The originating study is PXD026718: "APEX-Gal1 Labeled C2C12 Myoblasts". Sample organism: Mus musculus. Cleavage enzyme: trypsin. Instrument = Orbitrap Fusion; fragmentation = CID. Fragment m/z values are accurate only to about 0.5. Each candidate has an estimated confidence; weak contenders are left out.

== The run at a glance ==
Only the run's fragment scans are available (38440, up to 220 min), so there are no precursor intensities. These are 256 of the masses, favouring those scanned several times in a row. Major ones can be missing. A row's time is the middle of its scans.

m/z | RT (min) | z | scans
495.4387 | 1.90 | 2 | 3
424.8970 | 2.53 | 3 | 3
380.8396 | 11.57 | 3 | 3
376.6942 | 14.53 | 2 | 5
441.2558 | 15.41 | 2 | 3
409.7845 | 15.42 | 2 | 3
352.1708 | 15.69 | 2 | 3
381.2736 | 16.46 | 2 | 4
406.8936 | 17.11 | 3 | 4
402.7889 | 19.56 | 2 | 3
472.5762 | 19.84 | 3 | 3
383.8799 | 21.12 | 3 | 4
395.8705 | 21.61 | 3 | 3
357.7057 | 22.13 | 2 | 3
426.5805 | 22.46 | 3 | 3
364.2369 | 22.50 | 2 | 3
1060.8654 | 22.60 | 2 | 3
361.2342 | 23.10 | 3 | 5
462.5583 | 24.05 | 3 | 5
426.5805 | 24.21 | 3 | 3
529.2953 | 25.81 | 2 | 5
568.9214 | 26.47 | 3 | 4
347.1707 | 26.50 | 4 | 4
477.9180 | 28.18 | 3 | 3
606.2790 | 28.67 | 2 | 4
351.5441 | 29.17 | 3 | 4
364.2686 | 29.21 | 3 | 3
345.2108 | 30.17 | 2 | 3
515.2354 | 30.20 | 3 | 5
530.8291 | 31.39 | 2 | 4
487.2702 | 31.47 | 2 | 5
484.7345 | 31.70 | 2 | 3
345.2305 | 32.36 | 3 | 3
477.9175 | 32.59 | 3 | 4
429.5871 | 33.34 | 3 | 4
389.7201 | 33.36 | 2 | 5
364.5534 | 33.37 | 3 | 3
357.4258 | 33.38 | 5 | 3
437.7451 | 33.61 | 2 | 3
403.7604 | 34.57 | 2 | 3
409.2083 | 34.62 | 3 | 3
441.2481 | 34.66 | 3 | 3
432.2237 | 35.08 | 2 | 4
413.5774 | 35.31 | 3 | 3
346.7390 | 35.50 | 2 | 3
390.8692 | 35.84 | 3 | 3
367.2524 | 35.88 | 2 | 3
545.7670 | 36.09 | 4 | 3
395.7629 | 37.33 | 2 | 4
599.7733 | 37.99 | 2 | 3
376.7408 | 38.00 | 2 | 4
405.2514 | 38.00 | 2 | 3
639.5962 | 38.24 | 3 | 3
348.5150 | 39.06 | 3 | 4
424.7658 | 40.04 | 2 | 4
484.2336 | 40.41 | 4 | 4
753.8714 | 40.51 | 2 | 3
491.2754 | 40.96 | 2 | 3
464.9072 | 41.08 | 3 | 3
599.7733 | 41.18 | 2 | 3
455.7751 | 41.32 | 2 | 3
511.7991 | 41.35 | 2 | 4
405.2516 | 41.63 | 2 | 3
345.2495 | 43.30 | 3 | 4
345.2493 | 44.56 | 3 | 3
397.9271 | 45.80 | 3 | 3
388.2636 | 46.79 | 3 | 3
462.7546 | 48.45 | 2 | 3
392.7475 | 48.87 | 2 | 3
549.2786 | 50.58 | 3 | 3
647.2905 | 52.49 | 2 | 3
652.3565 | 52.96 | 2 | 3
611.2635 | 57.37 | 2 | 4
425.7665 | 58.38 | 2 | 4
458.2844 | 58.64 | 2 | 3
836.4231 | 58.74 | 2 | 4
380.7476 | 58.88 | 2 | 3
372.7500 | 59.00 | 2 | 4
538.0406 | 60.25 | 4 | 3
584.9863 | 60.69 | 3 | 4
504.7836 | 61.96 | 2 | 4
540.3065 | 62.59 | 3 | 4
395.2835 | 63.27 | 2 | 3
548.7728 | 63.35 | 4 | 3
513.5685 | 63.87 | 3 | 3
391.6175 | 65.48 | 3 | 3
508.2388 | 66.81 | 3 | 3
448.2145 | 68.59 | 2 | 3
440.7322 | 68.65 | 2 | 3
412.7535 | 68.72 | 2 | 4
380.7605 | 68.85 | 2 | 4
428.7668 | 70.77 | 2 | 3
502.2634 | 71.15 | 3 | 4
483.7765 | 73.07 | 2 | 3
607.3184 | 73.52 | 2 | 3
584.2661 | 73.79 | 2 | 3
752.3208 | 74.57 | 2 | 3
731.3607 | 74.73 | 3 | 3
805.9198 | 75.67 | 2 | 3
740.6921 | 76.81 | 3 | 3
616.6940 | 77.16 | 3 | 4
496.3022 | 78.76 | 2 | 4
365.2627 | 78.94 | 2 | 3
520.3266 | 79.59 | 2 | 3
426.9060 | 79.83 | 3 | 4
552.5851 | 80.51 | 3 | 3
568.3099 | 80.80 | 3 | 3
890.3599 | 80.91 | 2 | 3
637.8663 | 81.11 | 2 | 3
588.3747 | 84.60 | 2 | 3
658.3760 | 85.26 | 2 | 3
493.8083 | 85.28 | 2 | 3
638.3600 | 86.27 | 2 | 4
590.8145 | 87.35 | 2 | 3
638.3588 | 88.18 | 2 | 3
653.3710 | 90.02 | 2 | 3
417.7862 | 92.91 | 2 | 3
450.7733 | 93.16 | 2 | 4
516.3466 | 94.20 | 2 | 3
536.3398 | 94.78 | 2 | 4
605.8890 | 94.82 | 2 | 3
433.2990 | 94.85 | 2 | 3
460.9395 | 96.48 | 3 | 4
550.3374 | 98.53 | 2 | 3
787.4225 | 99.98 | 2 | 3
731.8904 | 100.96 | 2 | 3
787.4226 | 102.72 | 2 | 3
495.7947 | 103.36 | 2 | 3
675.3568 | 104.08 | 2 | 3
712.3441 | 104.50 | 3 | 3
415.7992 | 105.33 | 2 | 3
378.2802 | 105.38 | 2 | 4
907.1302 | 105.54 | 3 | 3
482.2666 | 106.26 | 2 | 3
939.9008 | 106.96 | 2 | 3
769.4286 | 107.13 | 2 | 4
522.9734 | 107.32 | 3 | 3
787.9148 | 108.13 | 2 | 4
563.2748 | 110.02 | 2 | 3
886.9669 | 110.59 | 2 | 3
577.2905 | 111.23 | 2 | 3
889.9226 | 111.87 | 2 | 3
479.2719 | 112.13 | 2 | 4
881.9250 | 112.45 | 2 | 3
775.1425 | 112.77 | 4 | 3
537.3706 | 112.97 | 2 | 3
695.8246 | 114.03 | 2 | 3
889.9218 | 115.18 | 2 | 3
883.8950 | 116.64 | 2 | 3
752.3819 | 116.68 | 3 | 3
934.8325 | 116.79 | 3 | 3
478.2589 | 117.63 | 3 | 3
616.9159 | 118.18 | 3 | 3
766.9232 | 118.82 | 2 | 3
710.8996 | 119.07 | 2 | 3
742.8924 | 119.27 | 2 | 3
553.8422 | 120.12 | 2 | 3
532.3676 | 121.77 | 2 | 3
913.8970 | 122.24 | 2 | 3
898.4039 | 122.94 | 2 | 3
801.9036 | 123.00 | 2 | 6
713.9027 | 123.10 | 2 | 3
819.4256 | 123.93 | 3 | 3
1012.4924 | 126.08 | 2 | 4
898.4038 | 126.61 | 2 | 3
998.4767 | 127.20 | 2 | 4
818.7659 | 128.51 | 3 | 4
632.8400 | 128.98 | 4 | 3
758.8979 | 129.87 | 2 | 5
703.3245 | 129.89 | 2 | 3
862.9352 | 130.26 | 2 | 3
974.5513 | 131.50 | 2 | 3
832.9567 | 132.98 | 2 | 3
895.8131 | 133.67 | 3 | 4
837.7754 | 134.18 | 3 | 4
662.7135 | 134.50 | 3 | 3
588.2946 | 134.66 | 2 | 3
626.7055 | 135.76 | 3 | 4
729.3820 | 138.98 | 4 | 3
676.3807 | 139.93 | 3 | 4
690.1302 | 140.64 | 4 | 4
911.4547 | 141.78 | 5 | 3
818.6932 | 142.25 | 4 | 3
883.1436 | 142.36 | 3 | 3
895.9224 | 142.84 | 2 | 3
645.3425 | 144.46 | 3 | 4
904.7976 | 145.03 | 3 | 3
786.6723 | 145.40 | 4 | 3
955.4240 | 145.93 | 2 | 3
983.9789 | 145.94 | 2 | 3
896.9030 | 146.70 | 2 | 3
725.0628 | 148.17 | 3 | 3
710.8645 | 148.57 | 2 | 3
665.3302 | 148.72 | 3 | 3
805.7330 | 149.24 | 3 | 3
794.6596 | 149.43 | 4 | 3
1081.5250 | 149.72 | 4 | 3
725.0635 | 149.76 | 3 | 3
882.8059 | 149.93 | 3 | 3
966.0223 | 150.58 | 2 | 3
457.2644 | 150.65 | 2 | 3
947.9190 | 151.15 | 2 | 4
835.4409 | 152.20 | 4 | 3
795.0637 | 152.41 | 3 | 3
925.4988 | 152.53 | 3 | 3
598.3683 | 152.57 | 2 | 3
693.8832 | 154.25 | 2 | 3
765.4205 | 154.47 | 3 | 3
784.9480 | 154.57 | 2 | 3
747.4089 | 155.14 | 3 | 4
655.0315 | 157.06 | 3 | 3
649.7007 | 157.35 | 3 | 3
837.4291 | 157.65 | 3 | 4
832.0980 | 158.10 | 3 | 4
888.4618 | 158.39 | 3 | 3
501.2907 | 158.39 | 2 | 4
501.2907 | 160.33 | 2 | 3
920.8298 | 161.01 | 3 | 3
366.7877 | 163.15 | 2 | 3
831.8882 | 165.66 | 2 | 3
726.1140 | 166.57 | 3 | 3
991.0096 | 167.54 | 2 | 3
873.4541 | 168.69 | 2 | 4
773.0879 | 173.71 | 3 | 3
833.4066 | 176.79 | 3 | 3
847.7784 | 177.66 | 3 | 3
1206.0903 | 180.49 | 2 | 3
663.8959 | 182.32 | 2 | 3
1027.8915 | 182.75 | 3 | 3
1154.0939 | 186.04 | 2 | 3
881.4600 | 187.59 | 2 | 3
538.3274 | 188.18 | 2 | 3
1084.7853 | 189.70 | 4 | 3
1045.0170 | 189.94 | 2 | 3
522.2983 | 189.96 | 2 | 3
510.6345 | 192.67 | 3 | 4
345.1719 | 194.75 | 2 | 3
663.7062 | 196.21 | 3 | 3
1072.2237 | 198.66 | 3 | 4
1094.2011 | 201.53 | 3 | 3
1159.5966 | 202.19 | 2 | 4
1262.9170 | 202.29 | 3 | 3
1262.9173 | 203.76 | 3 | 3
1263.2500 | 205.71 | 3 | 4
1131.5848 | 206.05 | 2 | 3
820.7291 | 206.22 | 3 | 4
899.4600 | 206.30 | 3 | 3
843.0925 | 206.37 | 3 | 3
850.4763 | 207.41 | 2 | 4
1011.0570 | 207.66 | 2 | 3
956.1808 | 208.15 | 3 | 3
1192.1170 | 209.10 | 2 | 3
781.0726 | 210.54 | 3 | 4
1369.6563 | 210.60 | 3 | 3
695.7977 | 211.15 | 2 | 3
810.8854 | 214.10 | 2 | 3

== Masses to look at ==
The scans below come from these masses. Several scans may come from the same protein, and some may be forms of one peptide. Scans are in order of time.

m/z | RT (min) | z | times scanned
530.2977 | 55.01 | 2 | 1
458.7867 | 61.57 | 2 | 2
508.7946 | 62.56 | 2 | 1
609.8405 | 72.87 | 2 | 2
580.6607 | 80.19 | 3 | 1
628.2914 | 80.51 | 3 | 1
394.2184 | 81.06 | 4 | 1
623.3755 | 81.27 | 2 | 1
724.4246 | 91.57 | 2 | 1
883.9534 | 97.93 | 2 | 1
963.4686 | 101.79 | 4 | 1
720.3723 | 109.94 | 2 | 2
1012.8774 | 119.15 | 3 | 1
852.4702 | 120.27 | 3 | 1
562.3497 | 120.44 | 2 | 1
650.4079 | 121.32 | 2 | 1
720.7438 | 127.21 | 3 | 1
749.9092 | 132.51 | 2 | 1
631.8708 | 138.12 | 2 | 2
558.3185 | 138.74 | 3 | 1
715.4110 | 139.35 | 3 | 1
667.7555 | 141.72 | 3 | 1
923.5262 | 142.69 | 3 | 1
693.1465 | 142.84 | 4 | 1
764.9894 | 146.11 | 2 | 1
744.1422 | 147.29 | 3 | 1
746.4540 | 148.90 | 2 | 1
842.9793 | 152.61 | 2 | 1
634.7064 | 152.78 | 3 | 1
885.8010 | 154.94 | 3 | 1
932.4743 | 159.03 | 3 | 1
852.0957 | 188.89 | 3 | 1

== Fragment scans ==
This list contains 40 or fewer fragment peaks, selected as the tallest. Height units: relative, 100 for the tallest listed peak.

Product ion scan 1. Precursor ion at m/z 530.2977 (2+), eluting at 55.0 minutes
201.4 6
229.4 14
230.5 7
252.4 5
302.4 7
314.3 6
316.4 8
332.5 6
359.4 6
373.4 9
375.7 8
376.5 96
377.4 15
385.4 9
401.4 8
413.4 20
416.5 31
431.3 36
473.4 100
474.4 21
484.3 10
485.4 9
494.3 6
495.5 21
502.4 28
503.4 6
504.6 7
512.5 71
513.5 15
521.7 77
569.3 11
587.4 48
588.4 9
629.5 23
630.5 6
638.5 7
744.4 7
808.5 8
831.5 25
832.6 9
Proposed sequence: VESDVGPK[TMT6plex] (confidence 95%)
Source protein: a variant or close relative of Basement membrane-specific heparan sulfate proteoglycan core protein (Hspg2, Q05793)
Matched peaks:
y1 376.5
y2 473.4
y4 629.5
y5 744.4
y6 831.5
y6(2+) 416.5
b2 229.4
b3 316.4
b4 431.3
b6 587.4
y1-NH3 359.4
b4-H2O 413.4
b6-H2O 569.3
a2 201.4
a5 502.4
y3-H2O or b5-H2O 512.5
p-H2O(2+) 521.7
y1+i 377.4
y2+i 474.4
b6+i 588.4
y4+i 630.5
y6+i 832.6

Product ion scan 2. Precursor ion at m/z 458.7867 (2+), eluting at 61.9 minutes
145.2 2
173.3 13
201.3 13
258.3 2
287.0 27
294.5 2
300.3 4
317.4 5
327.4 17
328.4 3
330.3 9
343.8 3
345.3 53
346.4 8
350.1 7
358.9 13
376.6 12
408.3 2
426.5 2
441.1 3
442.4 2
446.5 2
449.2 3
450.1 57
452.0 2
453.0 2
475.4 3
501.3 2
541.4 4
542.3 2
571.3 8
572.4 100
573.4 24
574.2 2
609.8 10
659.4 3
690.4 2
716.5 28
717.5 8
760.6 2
Proposed sequence: SIGSPVK[TMT6plex] (confidence 98%)
Source protein: Protein disulfide-isomerase TMX3 (Tmx3, Q8BXZ1)
Matched peaks:
y2 475.4
y3 572.4
y4 659.4
y4(2+) 330.3
y5 716.5
y5(2+) 358.9
b2 201.3
b4 345.3
b5 442.4
b6 541.4
a2 173.3
p-H2O(2+) 450.1
b6+i 542.3
y3+i 573.4
y5+i 717.5

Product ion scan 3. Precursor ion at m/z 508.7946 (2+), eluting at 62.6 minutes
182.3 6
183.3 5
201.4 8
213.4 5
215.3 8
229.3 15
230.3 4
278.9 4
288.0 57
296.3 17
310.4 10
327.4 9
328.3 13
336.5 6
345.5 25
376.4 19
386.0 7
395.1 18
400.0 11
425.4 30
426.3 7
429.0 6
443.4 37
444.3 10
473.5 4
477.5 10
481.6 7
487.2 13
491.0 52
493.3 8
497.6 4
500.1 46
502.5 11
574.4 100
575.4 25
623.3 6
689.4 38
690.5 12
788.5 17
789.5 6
Proposed sequence: EVVDPTK[TMT6plex] (confidence 99%)
Source protein: Alpha-2-HS-glycoprotein (AHSG, P12763, Bos taurus), a common contaminant
Matched peaks:
y1 376.4
y2 477.5
y3 574.4
y4 689.4
y4(2+) 345.5
y5 788.5
y5(2+) 395.1
b2 229.3
b3 328.3
b4 443.4
b3-H2O 310.4
b4-H2O 425.4
b6-H2O 623.3
a2 201.4
p-H2O(2+) 500.1
b4-H2O+i 426.3
b4+i 444.3
y3+i 575.4
y4+i 690.5
y5+i 789.5

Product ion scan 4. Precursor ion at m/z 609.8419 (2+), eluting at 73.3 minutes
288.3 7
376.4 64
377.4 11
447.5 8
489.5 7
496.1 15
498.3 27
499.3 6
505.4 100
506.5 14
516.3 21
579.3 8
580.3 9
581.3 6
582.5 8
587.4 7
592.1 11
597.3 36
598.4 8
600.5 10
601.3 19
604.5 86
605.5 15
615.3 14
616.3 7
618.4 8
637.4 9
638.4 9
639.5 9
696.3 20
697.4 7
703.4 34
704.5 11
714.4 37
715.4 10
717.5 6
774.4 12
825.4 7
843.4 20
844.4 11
Proposed sequence: EVSEAVVEK[TMT6plex] (confidence 99%)
Source protein: Basement membrane-specific heparan sulfate proteoglycan core protein (Hspg2, Q05793)
Matched peaks:
y1 376.4
y2 505.4
y3 604.5
y4 703.4
y5 774.4
y7(2+) 496.1
b5 516.3
b6 615.3
b7 714.4
b8 843.4
b5-H2O 498.3
b6-H2O 597.3
b7-H2O 696.3
b8-H2O 825.4
a3 288.3
y1+i 377.4
b5-H2O+i 499.3
y2+i 506.5
b6-H2O+i 598.4
y3+i 605.5
b6+i 616.3
b7-H2O+i 697.4
y4+i 704.5
b7+i 715.4
b8+i 844.4

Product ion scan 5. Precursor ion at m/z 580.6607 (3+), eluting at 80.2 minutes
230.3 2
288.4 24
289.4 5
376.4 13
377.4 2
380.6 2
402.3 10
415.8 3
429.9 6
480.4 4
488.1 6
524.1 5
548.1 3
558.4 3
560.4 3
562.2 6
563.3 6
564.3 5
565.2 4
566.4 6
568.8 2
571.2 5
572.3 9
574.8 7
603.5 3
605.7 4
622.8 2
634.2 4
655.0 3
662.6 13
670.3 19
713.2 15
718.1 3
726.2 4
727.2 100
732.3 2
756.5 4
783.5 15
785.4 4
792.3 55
Proposed sequence: [TMT6plex]-GDK[TMT6plex]VTSYGGELR (confidence 98%)
Source protein: Basement membrane-specific heparan sulfate proteoglycan core protein (Hspg2, Q05793)
Matched peaks:
y2 288.4
y10(2+) 670.3
b2 402.3
b6(2+) 524.1
b9(2+) 662.6
b10(2+) 727.2
b11(2+) 783.5

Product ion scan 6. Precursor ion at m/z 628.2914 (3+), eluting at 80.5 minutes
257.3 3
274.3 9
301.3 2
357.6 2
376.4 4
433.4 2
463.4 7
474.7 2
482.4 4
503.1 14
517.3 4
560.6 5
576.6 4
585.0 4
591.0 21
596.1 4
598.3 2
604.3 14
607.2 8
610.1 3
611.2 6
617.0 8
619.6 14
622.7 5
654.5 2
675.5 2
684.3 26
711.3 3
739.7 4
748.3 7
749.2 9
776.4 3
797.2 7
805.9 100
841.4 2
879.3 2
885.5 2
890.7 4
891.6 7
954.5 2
Proposed sequence: LC[Carbamidomethyl]NEC[Carbamidomethyl]SDGSFHLSK[TMT6plex] (confidence 99%)
Source protein: Basement membrane-specific heparan sulfate proteoglycan core protein (Hspg2, Q05793)
Matched peaks:
y1 376.4
y2 463.4
y3 576.6
y7(2+) 503.1
y8(2+) 560.6
y9(2+) 604.3
y10(2+) 684.3
y12(2+) 805.9
y13(2+) 885.5
y13(3+) 591.0
b2 274.3
b4 517.3
b11(2+) 654.5

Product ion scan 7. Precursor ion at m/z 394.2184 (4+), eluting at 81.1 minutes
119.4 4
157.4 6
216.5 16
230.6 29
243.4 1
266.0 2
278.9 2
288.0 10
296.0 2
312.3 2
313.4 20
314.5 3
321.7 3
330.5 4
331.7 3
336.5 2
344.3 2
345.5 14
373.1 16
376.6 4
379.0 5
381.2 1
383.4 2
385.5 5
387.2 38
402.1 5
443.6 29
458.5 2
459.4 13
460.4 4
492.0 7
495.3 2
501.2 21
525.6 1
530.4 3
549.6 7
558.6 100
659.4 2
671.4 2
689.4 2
Proposed sequence: TK[TMT6plex]DDIIEFAHR (confidence 99%)
Source protein: Protein disulfide-isomerase TMX3 (Tmx3, Q8BXZ1)
Matched peaks:
y2 312.3
y3 383.4
y4 530.4
y5 659.4
y5(2+) 330.5
y6(2+) 387.2
y7(2+) 443.6
y8(2+) 501.2
y9(2+) 558.6
b2 459.4
b2(2+) 230.6
b3(2+) 288.0
b4 689.4
b4(2+) 345.5
b2+i 460.4

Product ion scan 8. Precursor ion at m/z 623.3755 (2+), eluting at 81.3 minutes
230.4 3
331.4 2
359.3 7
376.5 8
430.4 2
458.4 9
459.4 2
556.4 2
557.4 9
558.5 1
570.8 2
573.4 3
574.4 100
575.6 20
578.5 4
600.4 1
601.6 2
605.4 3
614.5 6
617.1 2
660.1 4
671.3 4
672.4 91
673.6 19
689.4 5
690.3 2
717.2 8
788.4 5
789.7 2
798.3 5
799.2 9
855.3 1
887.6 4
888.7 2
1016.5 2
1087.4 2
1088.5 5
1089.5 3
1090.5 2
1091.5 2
Relative to scan 3, the neutral mass is about 229.16 Da heavier. The peaks in common include that scan's y1, y3, y4 and y5. Shifted by that mass: that scan's b2 to 458.4, b3 to 557.4, b4 to 672.4.
Proposed sequence: [TMT6plex]-EVVDPTK[TMT6plex] (confidence 98%)
Source protein: Alpha-2-HS-glycoprotein (AHSG, P12763, Bos taurus), a common contaminant
Matched peaks:
y1 376.5
y3 574.4
y4 689.4
y5 788.4
y6 887.6
b2 458.4
b3 557.4
b4 672.4
y3-H2O 556.4
y4-H2O 671.3
p-H2O(2+) 614.5
b3+i 558.5
y3+i 575.6
b4+i 673.6
y4+i 690.3
y6+i 888.7

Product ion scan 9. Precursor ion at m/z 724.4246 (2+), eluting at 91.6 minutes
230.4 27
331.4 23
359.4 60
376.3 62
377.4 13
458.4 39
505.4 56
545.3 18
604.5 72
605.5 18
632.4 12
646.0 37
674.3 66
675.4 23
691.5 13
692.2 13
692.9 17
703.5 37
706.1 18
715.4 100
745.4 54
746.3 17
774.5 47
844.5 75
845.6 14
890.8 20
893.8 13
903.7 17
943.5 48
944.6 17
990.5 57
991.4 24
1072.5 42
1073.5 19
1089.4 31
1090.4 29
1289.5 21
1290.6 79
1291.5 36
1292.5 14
Against scan 4, the neutral mass is about 229.17 Da heavier. The peaks in common include scan 4's y1, y2, y3, y4 and y5. Moved by the same mass: that scan's b5 to 745.4, b6 to 844.5, b7 to 943.5, b8 to 1072.5.
Proposed sequence: [TMT6plex]-EVSEAVVEK[TMT6plex] (confidence 99%)
Source protein: Basement membrane-specific heparan sulfate proteoglycan core protein (Hspg2, Q05793)
Matched peaks:
y1 376.3
y2 505.4
y3 604.5
y4 703.5
y5 774.5
y6 903.7
y7 990.5
y8 1089.4
b1 359.4
b2 458.4
b3 545.3
b4 674.3
b5 745.4
b6 844.5
b7 943.5
b8 1072.5
a1 331.4
p-H2O(2+) 715.4
y1+i 377.4
y3+i 605.5
b4+i 675.4
b5+i 746.3
b6+i 845.6
b7+i 944.6
y7+i 991.4
b8+i 1073.5

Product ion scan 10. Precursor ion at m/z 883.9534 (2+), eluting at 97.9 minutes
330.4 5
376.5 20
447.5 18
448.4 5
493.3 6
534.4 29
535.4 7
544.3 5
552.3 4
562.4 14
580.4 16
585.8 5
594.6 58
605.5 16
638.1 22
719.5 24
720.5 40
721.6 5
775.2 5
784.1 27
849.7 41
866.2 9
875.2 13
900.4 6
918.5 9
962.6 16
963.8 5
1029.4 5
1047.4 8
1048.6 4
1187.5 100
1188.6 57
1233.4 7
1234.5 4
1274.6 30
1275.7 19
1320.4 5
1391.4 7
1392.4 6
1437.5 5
Proposed sequence: SIEYSPQLEDASAK[TMT6plex] (confidence 99%)
Source protein: Basement membrane-specific heparan sulfate proteoglycan core protein (Hspg2, Q05793)
Matched peaks:
y1 376.5
y2 447.5
y3 534.4
y4 605.5
y5 720.5
y6 849.7
y7 962.6
y9 1187.5
y9(2+) 594.6
y10 1274.6
y10(2+) 638.1
y11(2+) 719.5
y12(2+) 784.1
b3 330.4
b4 493.3
b5 580.4
b8 918.5
b9 1047.4
b11 1233.4
b12 1320.4
y12-H2O(2+) 775.2
b5-H2O 562.4
b8-H2O 900.4
b9-H2O 1029.4
a5 552.3
p-H2O(2+) 875.2
y2+i 448.4
y3+i 535.4
y5+i 721.6
b9+i 1048.6
y9+i 1188.6
b11+i 1234.5
y10+i 1275.7

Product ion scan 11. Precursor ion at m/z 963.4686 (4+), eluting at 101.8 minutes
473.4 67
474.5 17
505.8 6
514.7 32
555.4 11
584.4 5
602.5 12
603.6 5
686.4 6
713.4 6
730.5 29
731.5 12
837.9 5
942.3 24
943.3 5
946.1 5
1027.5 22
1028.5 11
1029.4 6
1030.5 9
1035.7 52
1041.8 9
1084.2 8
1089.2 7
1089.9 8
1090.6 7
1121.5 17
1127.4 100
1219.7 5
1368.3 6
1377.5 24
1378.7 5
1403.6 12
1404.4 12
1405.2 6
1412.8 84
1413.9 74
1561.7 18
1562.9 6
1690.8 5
Proposed sequence: SEMENQEQIEESK[TMT6plex]EQESSSGGSLAPTVQEPK[TMT6plex] (confidence 90%)
Source protein: Protein disulfide-isomerase TMX3 (Tmx3, Q8BXZ1)
Matched peaks:
y2 473.4
y3 602.5
y4 730.5
y7 1027.5
y7(2+) 514.7
y15(2+) 837.9
y18(2+) 1030.5
b16(2+) 1089.9
b23(2+) 1377.5
b27(2+) 1561.7
y3-H2O 584.4
y4-NH3 713.4
b23-H2O(2+) 1368.3
b24-H2O(2+) 1403.6
y12 or b24(2+) 1412.8
y2+i 474.5
y3+i 603.6
y4+i 731.5
y7+i 1028.5

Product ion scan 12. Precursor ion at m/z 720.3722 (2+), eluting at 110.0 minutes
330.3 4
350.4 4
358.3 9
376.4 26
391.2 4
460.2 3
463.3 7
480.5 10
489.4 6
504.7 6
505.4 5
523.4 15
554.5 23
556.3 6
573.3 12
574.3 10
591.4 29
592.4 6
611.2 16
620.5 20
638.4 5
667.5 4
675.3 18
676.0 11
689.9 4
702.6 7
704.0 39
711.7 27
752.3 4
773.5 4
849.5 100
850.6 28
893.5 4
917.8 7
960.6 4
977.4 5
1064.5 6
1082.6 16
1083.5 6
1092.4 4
Proposed sequence: LSFDQPNDFK[TMT6plex] (confidence 99%)
Source protein: Basement membrane-specific heparan sulfate proteoglycan core protein (Hspg2, Q05793)
Matched peaks:
y1 376.4
y2 523.4
y3 638.4
y5 849.5
y6(2+) 489.4
b4 463.3
b5 591.4
b9 1064.5
y1-H2O 358.3
y2-H2O 505.4
y6-NH3 960.6
y6-H2O(2+) 480.5
b3-H2O 330.3
b5-H2O 573.3
y8(2+) or y3-H2O 620.5
p-H2O(2+) 711.7
b5+i 592.4
y5+i 850.6

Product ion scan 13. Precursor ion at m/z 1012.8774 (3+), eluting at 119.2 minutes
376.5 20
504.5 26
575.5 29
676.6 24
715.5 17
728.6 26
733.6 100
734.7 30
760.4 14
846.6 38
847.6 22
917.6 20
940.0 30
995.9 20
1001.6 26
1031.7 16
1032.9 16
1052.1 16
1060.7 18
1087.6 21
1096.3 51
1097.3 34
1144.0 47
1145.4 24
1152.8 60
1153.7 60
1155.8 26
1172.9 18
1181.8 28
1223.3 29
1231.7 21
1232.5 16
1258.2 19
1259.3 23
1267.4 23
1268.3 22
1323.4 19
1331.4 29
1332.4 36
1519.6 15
Proposed sequence: IASVK[TMT6plex]PSDAGTYVC[Carbamidomethyl]QAQNALGTAQK[TMT6plex] (confidence 99%)
Source protein: Basement membrane-specific heparan sulfate proteoglycan core protein (Hspg2, Q05793)
Matched peaks:
y1 376.5
y2 504.5
y3 575.5
y4 676.6
y5 733.6
y6 846.6
y7 917.6
y8 1031.7
b5 728.6
b10 1155.8
b16(2+) 940.0
b18(2+) 1060.7
b19(2+) 1096.3
b20(2+) 1152.8
b22(2+) 1231.7
b23(2+) 1267.4
b24(2+) 1331.4
y5-H2O 715.5
b20-H2O(2+) 1144.0
y5+i 734.7
y6+i 847.6

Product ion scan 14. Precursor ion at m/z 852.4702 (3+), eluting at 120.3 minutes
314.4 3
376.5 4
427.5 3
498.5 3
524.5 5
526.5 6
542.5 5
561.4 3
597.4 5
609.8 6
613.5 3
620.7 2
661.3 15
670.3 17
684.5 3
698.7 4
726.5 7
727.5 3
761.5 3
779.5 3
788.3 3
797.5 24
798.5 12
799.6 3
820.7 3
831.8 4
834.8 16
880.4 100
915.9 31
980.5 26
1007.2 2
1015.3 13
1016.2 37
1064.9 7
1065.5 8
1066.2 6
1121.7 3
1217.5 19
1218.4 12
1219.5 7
Proposed sequence: AELLVAEAPSK[TMT6plex]PIM[Oxidation]VTVEEQR (confidence 98%)
Source protein: Basement membrane-specific heparan sulfate proteoglycan core protein (Hspg2, Q05793)
Matched peaks:
y4 561.4
y6 761.5
y10 1217.5
y12(2+) 831.8
y13(2+) 880.4
y14(2+) 915.9
y15(2+) 980.5
y16(2+) 1015.3
y17(2+) 1065.5
y18(2+) 1121.7
b3 314.4
b5 526.5
b6 597.4
b7 726.5
b8 797.5
b11(2+) 670.3
b11-H2O(2+) or b11-NH3(2+) 661.3
b7+i 727.5
b8+i 798.5
y10+i 1218.4

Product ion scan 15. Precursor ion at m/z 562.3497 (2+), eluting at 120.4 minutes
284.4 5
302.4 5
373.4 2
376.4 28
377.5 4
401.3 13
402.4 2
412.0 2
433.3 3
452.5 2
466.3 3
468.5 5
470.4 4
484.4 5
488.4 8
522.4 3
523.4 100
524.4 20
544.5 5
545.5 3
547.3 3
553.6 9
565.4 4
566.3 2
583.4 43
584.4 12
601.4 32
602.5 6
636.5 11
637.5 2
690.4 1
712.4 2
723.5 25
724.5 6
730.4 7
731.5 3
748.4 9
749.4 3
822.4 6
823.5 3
Proposed sequence: STIVSIFK[TMT6plex] (confidence 99%)
Source protein: Protein disulfide-isomerase TMX3 (Tmx3, Q8BXZ1)
Matched peaks:
y1 376.4
y2 523.4
y3 636.5
y4 723.5
y5(2+) 412.0
y6(2+) 468.5
b3 302.4
b4 401.3
b5 488.4
b6 601.4
b7 748.4
b5-H2O 470.4
b6-H2O 583.4
b7-H2O 730.4
p-H2O(2+) 553.6
y1+i 377.5
b4+i 402.4
y2+i 524.4
b6-H2O+i 584.4
b6+i 602.5
y3+i 637.5
y4+i 724.5
b7-H2O+i 731.5
b7+i 749.4

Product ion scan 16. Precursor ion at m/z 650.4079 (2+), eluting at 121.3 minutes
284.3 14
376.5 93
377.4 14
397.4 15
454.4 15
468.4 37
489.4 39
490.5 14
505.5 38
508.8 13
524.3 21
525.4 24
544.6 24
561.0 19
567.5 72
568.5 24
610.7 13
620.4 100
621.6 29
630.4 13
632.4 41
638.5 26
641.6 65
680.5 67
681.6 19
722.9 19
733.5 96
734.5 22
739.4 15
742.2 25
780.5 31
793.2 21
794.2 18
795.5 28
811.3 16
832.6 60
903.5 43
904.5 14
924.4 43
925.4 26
Proposed sequence: LVAIAVIDEK[TMT6plex] (confidence 99%)
Source protein: Protein disulfide-isomerase TMX3 (Tmx3, Q8BXZ1)
Matched peaks:
y1 376.5
y2 505.5
y3 620.4
y4 733.5
y5 832.6
y6 903.5
y8(2+) 544.6
b3 284.3
b4 397.4
b5 468.4
b6 567.5
b7 680.5
b8 795.5
p-H2O(2+) 641.6
y1+i 377.4
b6+i 568.5
b7+i 681.6
y4+i 734.5
y6+i 904.5

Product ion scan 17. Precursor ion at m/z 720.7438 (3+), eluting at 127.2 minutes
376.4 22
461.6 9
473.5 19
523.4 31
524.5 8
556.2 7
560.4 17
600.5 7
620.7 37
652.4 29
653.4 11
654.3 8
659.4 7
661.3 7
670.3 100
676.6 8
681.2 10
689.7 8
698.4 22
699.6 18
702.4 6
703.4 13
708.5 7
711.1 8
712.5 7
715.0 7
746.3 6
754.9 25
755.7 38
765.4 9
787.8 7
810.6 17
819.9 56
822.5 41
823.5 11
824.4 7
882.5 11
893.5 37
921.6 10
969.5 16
Proposed sequence: K[TMT6plex]LEPIWNEVGLEM[Oxidation]K[TMT6plex] (confidence 80%); else [TMT6plex]-KLEPIWNEVGLEM[Oxidation]K[TMT6plex] (confidence 15%)
Source protein: Protein disulfide-isomerase TMX3 (Tmx3, Q8BXZ1)
Matched peaks (top candidate):
y1 376.4
y2 523.4
y3 652.4
y4 765.4
y5 822.5
y6 921.6
y6(2+) 461.6
b3 600.5
b5 810.6
b8(2+) 620.7
b9(2+) 670.3
b10(2+) 698.4
b11(2+) 754.9
b12(2+) 819.9
p-H2O(3+) 715.0
y2+i 524.5
y3+i 653.4
y5+i 823.5

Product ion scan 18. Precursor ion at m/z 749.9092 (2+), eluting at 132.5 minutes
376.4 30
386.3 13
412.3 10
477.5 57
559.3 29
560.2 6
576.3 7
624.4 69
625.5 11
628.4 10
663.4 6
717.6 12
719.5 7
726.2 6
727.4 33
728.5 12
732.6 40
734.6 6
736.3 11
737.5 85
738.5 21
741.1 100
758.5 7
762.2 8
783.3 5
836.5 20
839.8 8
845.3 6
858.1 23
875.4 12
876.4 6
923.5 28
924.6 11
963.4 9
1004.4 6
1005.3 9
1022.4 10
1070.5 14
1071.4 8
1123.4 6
Proposed sequence: QDGQFSVLFTK[TMT6plex] (confidence 99%)
Source protein: Alpha-2-HS-glycoprotein (AHSG, P12763, Bos taurus), a common contaminant
Matched peaks:
y1 376.4
y2 477.5
y3 624.4
y4 737.5
y5 836.5
y6 923.5
y7 1070.5
y9(2+) 628.4
b5 576.3
b6 663.4
b7 762.2
b8 875.4
b9 1022.4
y4-H2O 719.5
b9-H2O 1004.4
p-H2O(2+) 741.1
y3+i 625.5
y4+i 738.5
b8+i 876.4
y6+i 924.6
y7+i 1071.4

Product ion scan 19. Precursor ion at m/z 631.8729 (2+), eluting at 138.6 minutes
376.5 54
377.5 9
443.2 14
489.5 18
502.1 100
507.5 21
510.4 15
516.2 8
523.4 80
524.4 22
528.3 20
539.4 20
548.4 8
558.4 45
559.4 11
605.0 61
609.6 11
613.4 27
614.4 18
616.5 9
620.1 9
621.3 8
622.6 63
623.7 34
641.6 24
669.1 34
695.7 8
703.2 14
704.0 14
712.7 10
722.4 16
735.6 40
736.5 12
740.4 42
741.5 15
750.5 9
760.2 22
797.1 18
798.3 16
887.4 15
Proposed sequence: EMPAVLVFK[TMT6plex] (confidence 99%)
Source protein: Protein disulfide-isomerase TMX3 (Tmx3, Q8BXZ1)
Matched peaks:
y1 376.5
y2 523.4
y3 622.6
y4 735.6
y7(2+) 502.1
b5 528.3
b7 740.4
b8 887.4
b5-H2O 510.4
b7-H2O 722.4
y1+i 377.5
y2+i 524.4
y3+i 623.7
y4+i 736.5
b7+i 741.5

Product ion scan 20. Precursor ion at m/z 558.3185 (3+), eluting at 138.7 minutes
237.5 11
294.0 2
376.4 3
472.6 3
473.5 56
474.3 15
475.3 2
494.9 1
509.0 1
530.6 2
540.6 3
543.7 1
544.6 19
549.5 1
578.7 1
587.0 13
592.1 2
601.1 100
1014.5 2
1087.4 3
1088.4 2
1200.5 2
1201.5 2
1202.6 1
Proposed sequence: FLVHDAFWALPK[TMT6plex] (confidence 55%)
Source protein: Basement membrane-specific heparan sulfate proteoglycan core protein (Hspg2, Q05793), if the peptide is right
Matched peaks:
y1 376.4
y2 473.5
y2(2+) 237.5
b9 1087.4
b9(2+) 544.6
b10 1200.5
b10(2+) 601.1
y2+i 474.3
b9+i 1088.4
b10+i 1201.5

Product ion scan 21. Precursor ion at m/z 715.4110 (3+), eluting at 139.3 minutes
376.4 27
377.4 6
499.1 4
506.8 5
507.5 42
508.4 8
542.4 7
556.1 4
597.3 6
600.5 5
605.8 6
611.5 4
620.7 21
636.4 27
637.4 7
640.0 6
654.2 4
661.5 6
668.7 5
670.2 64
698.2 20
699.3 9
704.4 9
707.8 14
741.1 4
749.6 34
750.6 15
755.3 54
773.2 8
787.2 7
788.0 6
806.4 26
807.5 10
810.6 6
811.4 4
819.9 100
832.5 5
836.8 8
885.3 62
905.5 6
Proposed sequence: K[TMT6plex]LEPIWNEVGLEMK[TMT6plex] (confidence 75%); else [TMT6plex]-KLEPIWNEVGLEMK[TMT6plex] (confidence 25%)
Source protein: Protein disulfide-isomerase TMX3 (Tmx3, Q8BXZ1)
Matched peaks (top candidate):
y1 376.4
y2 507.5
y3 636.4
y4 749.6
y5 806.4
y6 905.5
y11(2+) 773.2
b3 600.5
b5 810.6
b7(2+) 556.1
b8(2+) 620.7
b9(2+) 670.2
b10(2+) 698.2
b11(2+) 755.3
b12(2+) 819.9
b13(2+) 885.3
y1+i 377.4
y2+i 508.4
y3+i 637.4
y4+i 750.6
y5+i 807.5

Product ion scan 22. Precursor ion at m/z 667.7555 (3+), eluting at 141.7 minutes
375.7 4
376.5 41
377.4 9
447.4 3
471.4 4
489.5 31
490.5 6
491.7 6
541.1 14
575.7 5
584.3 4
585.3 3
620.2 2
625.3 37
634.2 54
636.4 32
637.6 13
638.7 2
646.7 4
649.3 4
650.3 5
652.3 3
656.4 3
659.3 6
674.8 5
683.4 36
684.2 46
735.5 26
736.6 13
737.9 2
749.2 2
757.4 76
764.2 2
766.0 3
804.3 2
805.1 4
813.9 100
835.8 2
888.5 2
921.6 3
Proposed sequence: K[TMT6plex]IPGDQIVSVVFIK[TMT6plex] (confidence 90%); else [TMT6plex]-KIPGDQIVSVVFIK[TMT6plex] (confidence 10%)
Source protein: Basement membrane-specific heparan sulfate proteoglycan core protein (Hspg2, Q05793)
Matched peaks (top candidate):
y1 376.5
y2 489.5
y3 636.4
y4 735.5
y6 921.6
y12(2+) 766.0
b8(2+) 541.1
b10(2+) 634.2
b11(2+) 683.4
b12(2+) 757.4
b13(2+) 813.9
b4 or b10-H2O(2+) 625.3
y1+i 377.4
y2+i 490.5
y3+i 637.6
y4+i 736.6

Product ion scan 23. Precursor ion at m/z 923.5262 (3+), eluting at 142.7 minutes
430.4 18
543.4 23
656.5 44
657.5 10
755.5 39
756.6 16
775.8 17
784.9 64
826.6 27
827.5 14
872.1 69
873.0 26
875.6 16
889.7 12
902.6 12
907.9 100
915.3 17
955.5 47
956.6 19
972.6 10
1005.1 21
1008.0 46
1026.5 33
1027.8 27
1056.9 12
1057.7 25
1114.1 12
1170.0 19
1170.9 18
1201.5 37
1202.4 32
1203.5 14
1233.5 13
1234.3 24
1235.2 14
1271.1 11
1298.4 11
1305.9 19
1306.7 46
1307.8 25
Proposed sequence: [TMT6plex]-AELLVAEAPSK[TMT6plex]PIMVTVEEQR (confidence 99%)
Source protein: Basement membrane-specific heparan sulfate proteoglycan core protein (Hspg2, Q05793)
Matched peaks:
y10 1201.5
y13(2+) 872.1
y14(2+) 907.9
y16(2+) 1008.0
y17(2+) 1056.9
y18(2+) 1114.1
b2 430.4
b3 543.4
b4 656.5
b5 755.5
b6 826.6
b8 1026.5
b11(2+) 784.9
b13(2+) 889.7
b15(2+) 1005.1
b11-H2O(2+) 775.8
b7 or b14(2+) 955.5
b4+i 657.5
b5+i 756.6
b6+i 827.5
y10+i 1202.4

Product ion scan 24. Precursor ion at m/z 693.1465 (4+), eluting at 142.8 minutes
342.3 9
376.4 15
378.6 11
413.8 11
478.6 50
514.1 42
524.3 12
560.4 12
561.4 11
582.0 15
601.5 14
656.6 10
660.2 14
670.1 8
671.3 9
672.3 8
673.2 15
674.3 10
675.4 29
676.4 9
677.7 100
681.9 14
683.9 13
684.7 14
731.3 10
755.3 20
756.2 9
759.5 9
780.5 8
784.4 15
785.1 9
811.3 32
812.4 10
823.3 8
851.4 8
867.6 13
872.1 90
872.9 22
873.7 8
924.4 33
Proposed sequence: [TMT6plex]-AELLVAEAPSK[TMT6plex]PIMVTVEEQR picked at isotope +1 (confidence 85%)
Source protein: Basement membrane-specific heparan sulfate proteoglycan core protein (Hspg2, Q05793)
Matched peaks:
y5 660.2
y10(2+) 601.5
y12(2+) 823.3
y13(2+) 872.1
y13(3+) 582.0
b4 656.6
b5 755.3
b7(2+) 478.6
b8(2+) 514.1
b11(2+) 784.4
b5+i 756.2

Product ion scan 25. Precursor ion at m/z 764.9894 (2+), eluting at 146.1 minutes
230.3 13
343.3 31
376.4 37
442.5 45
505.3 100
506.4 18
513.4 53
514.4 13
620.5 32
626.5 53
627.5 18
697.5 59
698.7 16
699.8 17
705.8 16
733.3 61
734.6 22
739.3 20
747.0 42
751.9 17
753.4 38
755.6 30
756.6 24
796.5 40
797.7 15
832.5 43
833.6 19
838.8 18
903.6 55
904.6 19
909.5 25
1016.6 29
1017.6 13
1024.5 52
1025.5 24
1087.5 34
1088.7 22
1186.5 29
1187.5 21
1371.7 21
Relative to scan 16, the neutral mass is about 229.16 Da heavier. Shared peaks include scan 16's y1, y2, y3, y4, y5 and y6. Moved by the same mass: that scan's b3 to 513.4, b4 to 626.5, b5 to 697.5, b6 to 796.5, b7 to 909.5.
Proposed sequence: [TMT6plex]-LVAIAVIDEK[TMT6plex] (confidence 99%)
Source protein: Protein disulfide-isomerase TMX3 (Tmx3, Q8BXZ1)
Matched peaks:
y1 376.4
y2 505.3
y3 620.5
y4 733.3
y5 832.5
y6 903.6
y7 1016.6
y8 1087.5
y9 1186.5
b1 343.3
b2 442.5
b3 513.4
b4 626.5
b5 697.5
b6 796.5
b7 909.5
b8 1024.5
p-H2O(2+) 755.6
y2+i 506.4
b3+i 514.4
b4+i 627.5
b5+i 698.7
y5+i 833.6
y6+i 904.6
y7+i 1017.6
b8+i 1025.5
y9+i 1187.5

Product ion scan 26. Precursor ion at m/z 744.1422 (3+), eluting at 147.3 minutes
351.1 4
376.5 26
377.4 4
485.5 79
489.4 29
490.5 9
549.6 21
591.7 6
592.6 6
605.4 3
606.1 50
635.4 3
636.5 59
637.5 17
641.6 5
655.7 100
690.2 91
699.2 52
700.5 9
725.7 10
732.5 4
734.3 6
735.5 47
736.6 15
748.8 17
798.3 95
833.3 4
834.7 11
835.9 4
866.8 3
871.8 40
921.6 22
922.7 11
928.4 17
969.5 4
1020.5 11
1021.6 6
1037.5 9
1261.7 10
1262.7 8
Against scan 22, the neutral mass is about 229.16 Da heavier. The peaks in common include that scan's y1, y2, y3, y4 and y6. Moved by the same mass, divided by the ion's charge: scan 22's b8(2+) to 655.7, b10(2+) to 748.8, b11(2+) to 798.3, b12(2+) to 871.8, b13(2+) to 928.4.
Proposed sequence: [TMT6plex]-K[TMT6plex]IPGDQIVSVVFIK[TMT6plex] (confidence 99%)
Source protein: Basement membrane-specific heparan sulfate proteoglycan core protein (Hspg2, Q05793)
Matched peaks:
y1 376.5
y2 489.4
y3 636.5
y4 735.5
y5 834.7
y6 921.6
y7 1020.5
y9 1261.7
b2 700.5
b2(2+) 351.1
b5 969.5
b5(2+) 485.5
b6(2+) 549.6
b7(2+) 606.1
b8(2+) 655.7
b9(2+) 699.2
b10(2+) 748.8
b11(2+) 798.3
b12(2+) 871.8
b13(2+) 928.4
b9-H2O(2+) 690.2
y1+i 377.4
y2+i 490.5
y3+i 637.5
y4+i 736.6
y5+i 835.9
y6+i 922.7
y7+i 1021.6
y9+i 1262.7

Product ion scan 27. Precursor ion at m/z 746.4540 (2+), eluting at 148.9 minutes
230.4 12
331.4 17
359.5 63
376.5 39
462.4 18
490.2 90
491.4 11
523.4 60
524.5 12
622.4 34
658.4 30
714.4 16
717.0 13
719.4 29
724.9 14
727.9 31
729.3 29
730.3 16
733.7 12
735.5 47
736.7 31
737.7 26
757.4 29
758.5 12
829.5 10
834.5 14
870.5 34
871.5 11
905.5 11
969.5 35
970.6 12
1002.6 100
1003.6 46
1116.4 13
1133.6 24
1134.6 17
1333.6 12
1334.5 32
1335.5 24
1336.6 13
Relative to scan 19, the neutral mass is about 229.16 Da heavier. Recurring here: that scan's y1, y2, y3 and y4. Shifted by that mass: scan 19's b5 to 757.4, b7 to 969.5.
Proposed sequence: [TMT6plex]-EMPAVLVFK[TMT6plex] (confidence 99%)
Source protein: Protein disulfide-isomerase TMX3 (Tmx3, Q8BXZ1)
Matched peaks:
y1 376.5
y2 523.4
y3 622.4
y4 735.5
y5 834.5
y6 905.5
y7 1002.6
y8 1133.6
b1 359.5
b2 490.2
b4 658.4
b5 757.4
b6 870.5
b7 969.5
a1 331.4
a2 462.4
b2+i 491.4
y2+i 524.5
b5+i 758.5
b6+i 871.5
b7+i 970.6
y7+i 1003.6
y8+i 1134.6

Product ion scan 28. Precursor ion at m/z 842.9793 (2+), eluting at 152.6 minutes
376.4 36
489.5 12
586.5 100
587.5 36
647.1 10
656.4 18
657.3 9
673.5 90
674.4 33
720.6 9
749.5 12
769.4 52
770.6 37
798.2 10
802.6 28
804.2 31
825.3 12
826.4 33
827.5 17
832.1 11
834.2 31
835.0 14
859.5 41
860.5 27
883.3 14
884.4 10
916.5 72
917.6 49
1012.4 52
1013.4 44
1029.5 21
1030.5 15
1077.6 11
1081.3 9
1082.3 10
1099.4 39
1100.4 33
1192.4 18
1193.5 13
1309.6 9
Proposed sequence: VFFVYIGGESPLK[TMT6plex] (confidence 99%)
Source protein: Protein disulfide-isomerase TMX3 (Tmx3, Q8BXZ1)
Matched peaks:
y1 376.4
y2 489.5
y3 586.5
y4 673.5
y5 802.6
y6 859.5
y7 916.5
y8 1029.5
y9 1192.4
b5 656.4
b6 769.4
b7 826.4
b8 883.3
b9 1012.4
b10 1099.4
b12 1309.6
p-H2O(2+) 834.2
y3+i 587.5
b5+i 657.3
y4+i 674.4
b7+i 827.5
y6+i 860.5
b8+i 884.4
y7+i 917.6
y8+i 1030.5
b10+i 1100.4
y9+i 1193.5

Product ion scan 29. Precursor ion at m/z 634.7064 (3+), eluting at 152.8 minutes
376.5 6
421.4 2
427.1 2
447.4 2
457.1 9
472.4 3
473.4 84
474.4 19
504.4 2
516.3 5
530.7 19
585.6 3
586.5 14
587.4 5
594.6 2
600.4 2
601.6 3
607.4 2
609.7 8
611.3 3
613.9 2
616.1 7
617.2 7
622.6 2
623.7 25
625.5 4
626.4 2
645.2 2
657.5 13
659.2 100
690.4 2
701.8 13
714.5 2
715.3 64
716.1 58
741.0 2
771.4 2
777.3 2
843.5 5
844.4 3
Proposed sequence: [TMT6plex]-FLVHDAFWALPK[TMT6plex] (confidence 99%)
Source protein: Basement membrane-specific heparan sulfate proteoglycan core protein (Hspg2, Q05793)
Matched peaks:
y1 376.5
y2 473.4
y3 586.5
y4 657.5
y5 843.5
b5(2+) 421.4
b6(2+) 457.1
b7(2+) 530.7
b8(2+) 623.7
b9(2+) 659.2
b10(2+) 715.3
b2-H2O 472.4
y2+i 474.4
y3+i 587.4
y5+i 844.4

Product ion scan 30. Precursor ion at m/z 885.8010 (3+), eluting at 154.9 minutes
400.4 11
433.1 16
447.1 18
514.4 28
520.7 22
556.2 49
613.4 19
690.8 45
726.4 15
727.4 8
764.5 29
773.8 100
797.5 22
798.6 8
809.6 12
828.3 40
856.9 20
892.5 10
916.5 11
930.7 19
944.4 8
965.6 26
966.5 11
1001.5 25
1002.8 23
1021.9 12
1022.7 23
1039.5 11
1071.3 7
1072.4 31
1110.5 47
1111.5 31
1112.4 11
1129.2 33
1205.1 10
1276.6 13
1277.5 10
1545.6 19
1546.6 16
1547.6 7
Proposed sequence: [TMT6plex]-Q[Ammonia-loss]LISTHFAPGDFQGFALVNPQR (confidence 65%)
Source protein: Basement membrane-specific heparan sulfate proteoglycan core protein (Hspg2, Q05793), if the peptide is right
Matched peaks:
y3 400.4
y4 514.4
y5 613.4
y6 726.4
y7 797.5
y8 944.4
y11 1276.6
y14 1545.6
y14(2+) 773.8
b6 892.5
b6(2+) 447.1
b7 1039.5
b7(2+) 520.7
b8 1110.5
b8(2+) 556.2
b11(2+) 690.8
b13(2+) 828.3
b14(2+) 856.9
b16(2+) 965.6
b17(2+) 1021.9
b18(2+) 1071.3
y9 or y18(2+) 1001.5
y6+i 727.4
y7+i 798.6
b8+i 1111.5
y11+i 1277.5
y14+i 1546.6

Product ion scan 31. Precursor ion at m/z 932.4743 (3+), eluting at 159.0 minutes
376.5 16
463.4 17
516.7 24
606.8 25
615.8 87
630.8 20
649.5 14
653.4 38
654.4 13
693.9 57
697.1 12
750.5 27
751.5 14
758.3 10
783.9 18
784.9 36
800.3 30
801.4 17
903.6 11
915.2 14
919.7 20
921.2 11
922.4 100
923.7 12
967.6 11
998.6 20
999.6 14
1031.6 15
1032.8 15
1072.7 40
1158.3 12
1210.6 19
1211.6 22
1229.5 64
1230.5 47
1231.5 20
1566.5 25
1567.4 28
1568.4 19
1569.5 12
Proposed sequence: VPAGSAAVFPC[Carbamidomethyl]MASGYPTPAITWSK[TMT6plex] (confidence 90%)
Source protein: Basement membrane-specific heparan sulfate proteoglycan core protein (Hspg2, Q05793)
Matched peaks:
y1 376.5
y2 463.4
y3 649.5
y4 750.5
y7 1031.6
y7(2+) 516.7
y9 1229.5
y9(2+) 615.8
y10(2+) 697.1
y16(2+) 998.6
b8 653.4
b9 800.3
b16(2+) 783.9
b24(2+) 1210.6
y9-H2O 1211.6
b19-H2O(2+) 922.4
b23-H2O(2+) 1158.3
b8+i 654.4
y4+i 751.5
b9+i 801.4
y9+i 1230.5

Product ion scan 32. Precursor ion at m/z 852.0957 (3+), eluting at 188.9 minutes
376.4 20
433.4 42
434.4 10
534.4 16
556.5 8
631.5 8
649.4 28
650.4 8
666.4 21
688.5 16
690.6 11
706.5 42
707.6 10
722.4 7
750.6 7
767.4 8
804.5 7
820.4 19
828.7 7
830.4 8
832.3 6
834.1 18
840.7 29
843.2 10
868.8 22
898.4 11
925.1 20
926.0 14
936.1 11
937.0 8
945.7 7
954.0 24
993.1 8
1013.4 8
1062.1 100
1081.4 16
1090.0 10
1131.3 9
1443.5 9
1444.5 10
Proposed sequence: FQNYLTMDGFLLYELGDTGK[TMT6plex] (confidence 99%)
Source protein: Protein disulfide-isomerase TMX3 (Tmx3, Q8BXZ1)
Matched peaks:
y1 376.4
y2 433.4
y3 534.4
y4 649.4
y5 706.5
y8(2+) 556.5
b5 666.4
b6 767.4
b7 898.4
b8 1013.4
b12(2+) 722.4
b14(2+) 868.8
b15(2+) 925.1
b19(2+) 1090.0
y4-H2O 631.5
y5-H2O 688.5
y15-H2O(2+) 936.1
y18-H2O(2+) 1131.3
y2+i 434.4
y4+i 650.4
y5+i 707.6

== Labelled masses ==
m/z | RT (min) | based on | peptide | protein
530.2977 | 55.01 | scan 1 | VESDVGPK[TMT6plex] | a variant or close relative of Hspg2
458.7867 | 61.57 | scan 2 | SIGSPVK[TMT6plex] | Tmx3
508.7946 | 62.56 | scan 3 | EVVDPTK[TMT6plex] | AHSG of Bos taurus, a contaminant
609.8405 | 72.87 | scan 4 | EVSEAVVEK[TMT6plex] | Hspg2
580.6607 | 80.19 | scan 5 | [TMT6plex]-GDK[TMT6plex]VTSYGGELR | Hspg2
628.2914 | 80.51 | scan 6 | LC[Carbamidomethyl]NEC[Carbamidomethyl]SDGSFHLSK[TMT6plex] | Hspg2
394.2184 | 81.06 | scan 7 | TK[TMT6plex]DDIIEFAHR | Tmx3
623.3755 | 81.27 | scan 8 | [TMT6plex]-EVVDPTK[TMT6plex] | AHSG of Bos taurus, a contaminant
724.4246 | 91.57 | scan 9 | [TMT6plex]-EVSEAVVEK[TMT6plex] | Hspg2
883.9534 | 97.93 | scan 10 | SIEYSPQLEDASAK[TMT6plex] | Hspg2
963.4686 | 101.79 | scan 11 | SEMENQEQIEESK[TMT6plex]EQESSSGGSLAPTVQEPK[TMT6plex] | Tmx3
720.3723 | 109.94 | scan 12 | LSFDQPNDFK[TMT6plex] | Hspg2
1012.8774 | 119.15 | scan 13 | IASVK[TMT6plex]PSDAGTYVC[Carbamidomethyl]QAQNALGTAQK[TMT6plex] | Hspg2
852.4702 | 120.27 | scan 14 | AELLVAEAPSK[TMT6plex]PIM[Oxidation]VTVEEQR | Hspg2
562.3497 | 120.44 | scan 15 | STIVSIFK[TMT6plex] | Tmx3
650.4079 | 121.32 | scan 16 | LVAIAVIDEK[TMT6plex] | Tmx3
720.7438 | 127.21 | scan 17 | K[TMT6plex]LEPIWNEVGLEM[Oxidation]K[TMT6plex] (site uncertain) | Tmx3
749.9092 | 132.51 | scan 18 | QDGQFSVLFTK[TMT6plex] | AHSG of Bos taurus, a contaminant
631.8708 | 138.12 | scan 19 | EMPAVLVFK[TMT6plex] | Tmx3
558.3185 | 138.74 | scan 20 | FLVHDAFWALPK[TMT6plex] (uncertain) | Hspg2, if the peptide is right
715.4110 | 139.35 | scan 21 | K[TMT6plex]LEPIWNEVGLEMK[TMT6plex] (site uncertain) | Tmx3
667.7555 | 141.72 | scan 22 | K[TMT6plex]IPGDQIVSVVFIK[TMT6plex] (site uncertain) | Hspg2
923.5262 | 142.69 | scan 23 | [TMT6plex]-AELLVAEAPSK[TMT6plex]PIMVTVEEQR | Hspg2
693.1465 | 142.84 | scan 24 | [TMT6plex]-AELLVAEAPSK[TMT6plex]PIMVTVEEQR picked at isotope +1 | Hspg2
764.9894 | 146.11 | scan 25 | [TMT6plex]-LVAIAVIDEK[TMT6plex] | Tmx3
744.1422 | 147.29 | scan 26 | [TMT6plex]-K[TMT6plex]IPGDQIVSVVFIK[TMT6plex] | Hspg2
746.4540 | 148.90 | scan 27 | [TMT6plex]-EMPAVLVFK[TMT6plex] | Tmx3
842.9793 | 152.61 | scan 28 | VFFVYIGGESPLK[TMT6plex] | Tmx3
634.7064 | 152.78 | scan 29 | [TMT6plex]-FLVHDAFWALPK[TMT6plex] | Hspg2
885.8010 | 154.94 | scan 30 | [TMT6plex]-Q[Ammonia-loss]LISTHFAPGDFQGFALVNPQR (uncertain) | Hspg2, if the peptide is right
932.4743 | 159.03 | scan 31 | VPAGSAAVFPC[Carbamidomethyl]MASGYPTPAITWSK[TMT6plex] | Hspg2
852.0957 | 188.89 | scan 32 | FQNYLTMDGFLLYELGDTGK[TMT6plex] | Tmx3

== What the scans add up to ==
- Scans 1, 4, 5, 6, 9, 10, 12, 13, 14, 22, 23, 24, 26, 29 and 31: 11 peptides of Basement membrane-specific heparan sulfate proteoglycan core protein (Hspg2, Q05793) or of its close relatives. Scans 20 and 30 may belong here too.
- Scans 2, 7, 11, 15, 16, 17, 19, 21, 25, 27, 28 and 32: 9 peptides of Protein disulfide-isomerase TMX3 (Tmx3, Q8BXZ1). These scans cover residues 61-81, 121-131, 155-167, 199-207, 231-260, 368-375 and 418-448 of its 456 residues.
- Scans 3, 8 and 18: 2 peptides of Alpha-2-HS-glycoprotein (AHSG, P12763, Bos taurus), a common contaminant. These scans cover residues 121-131 and 212-218 of its 359 residues.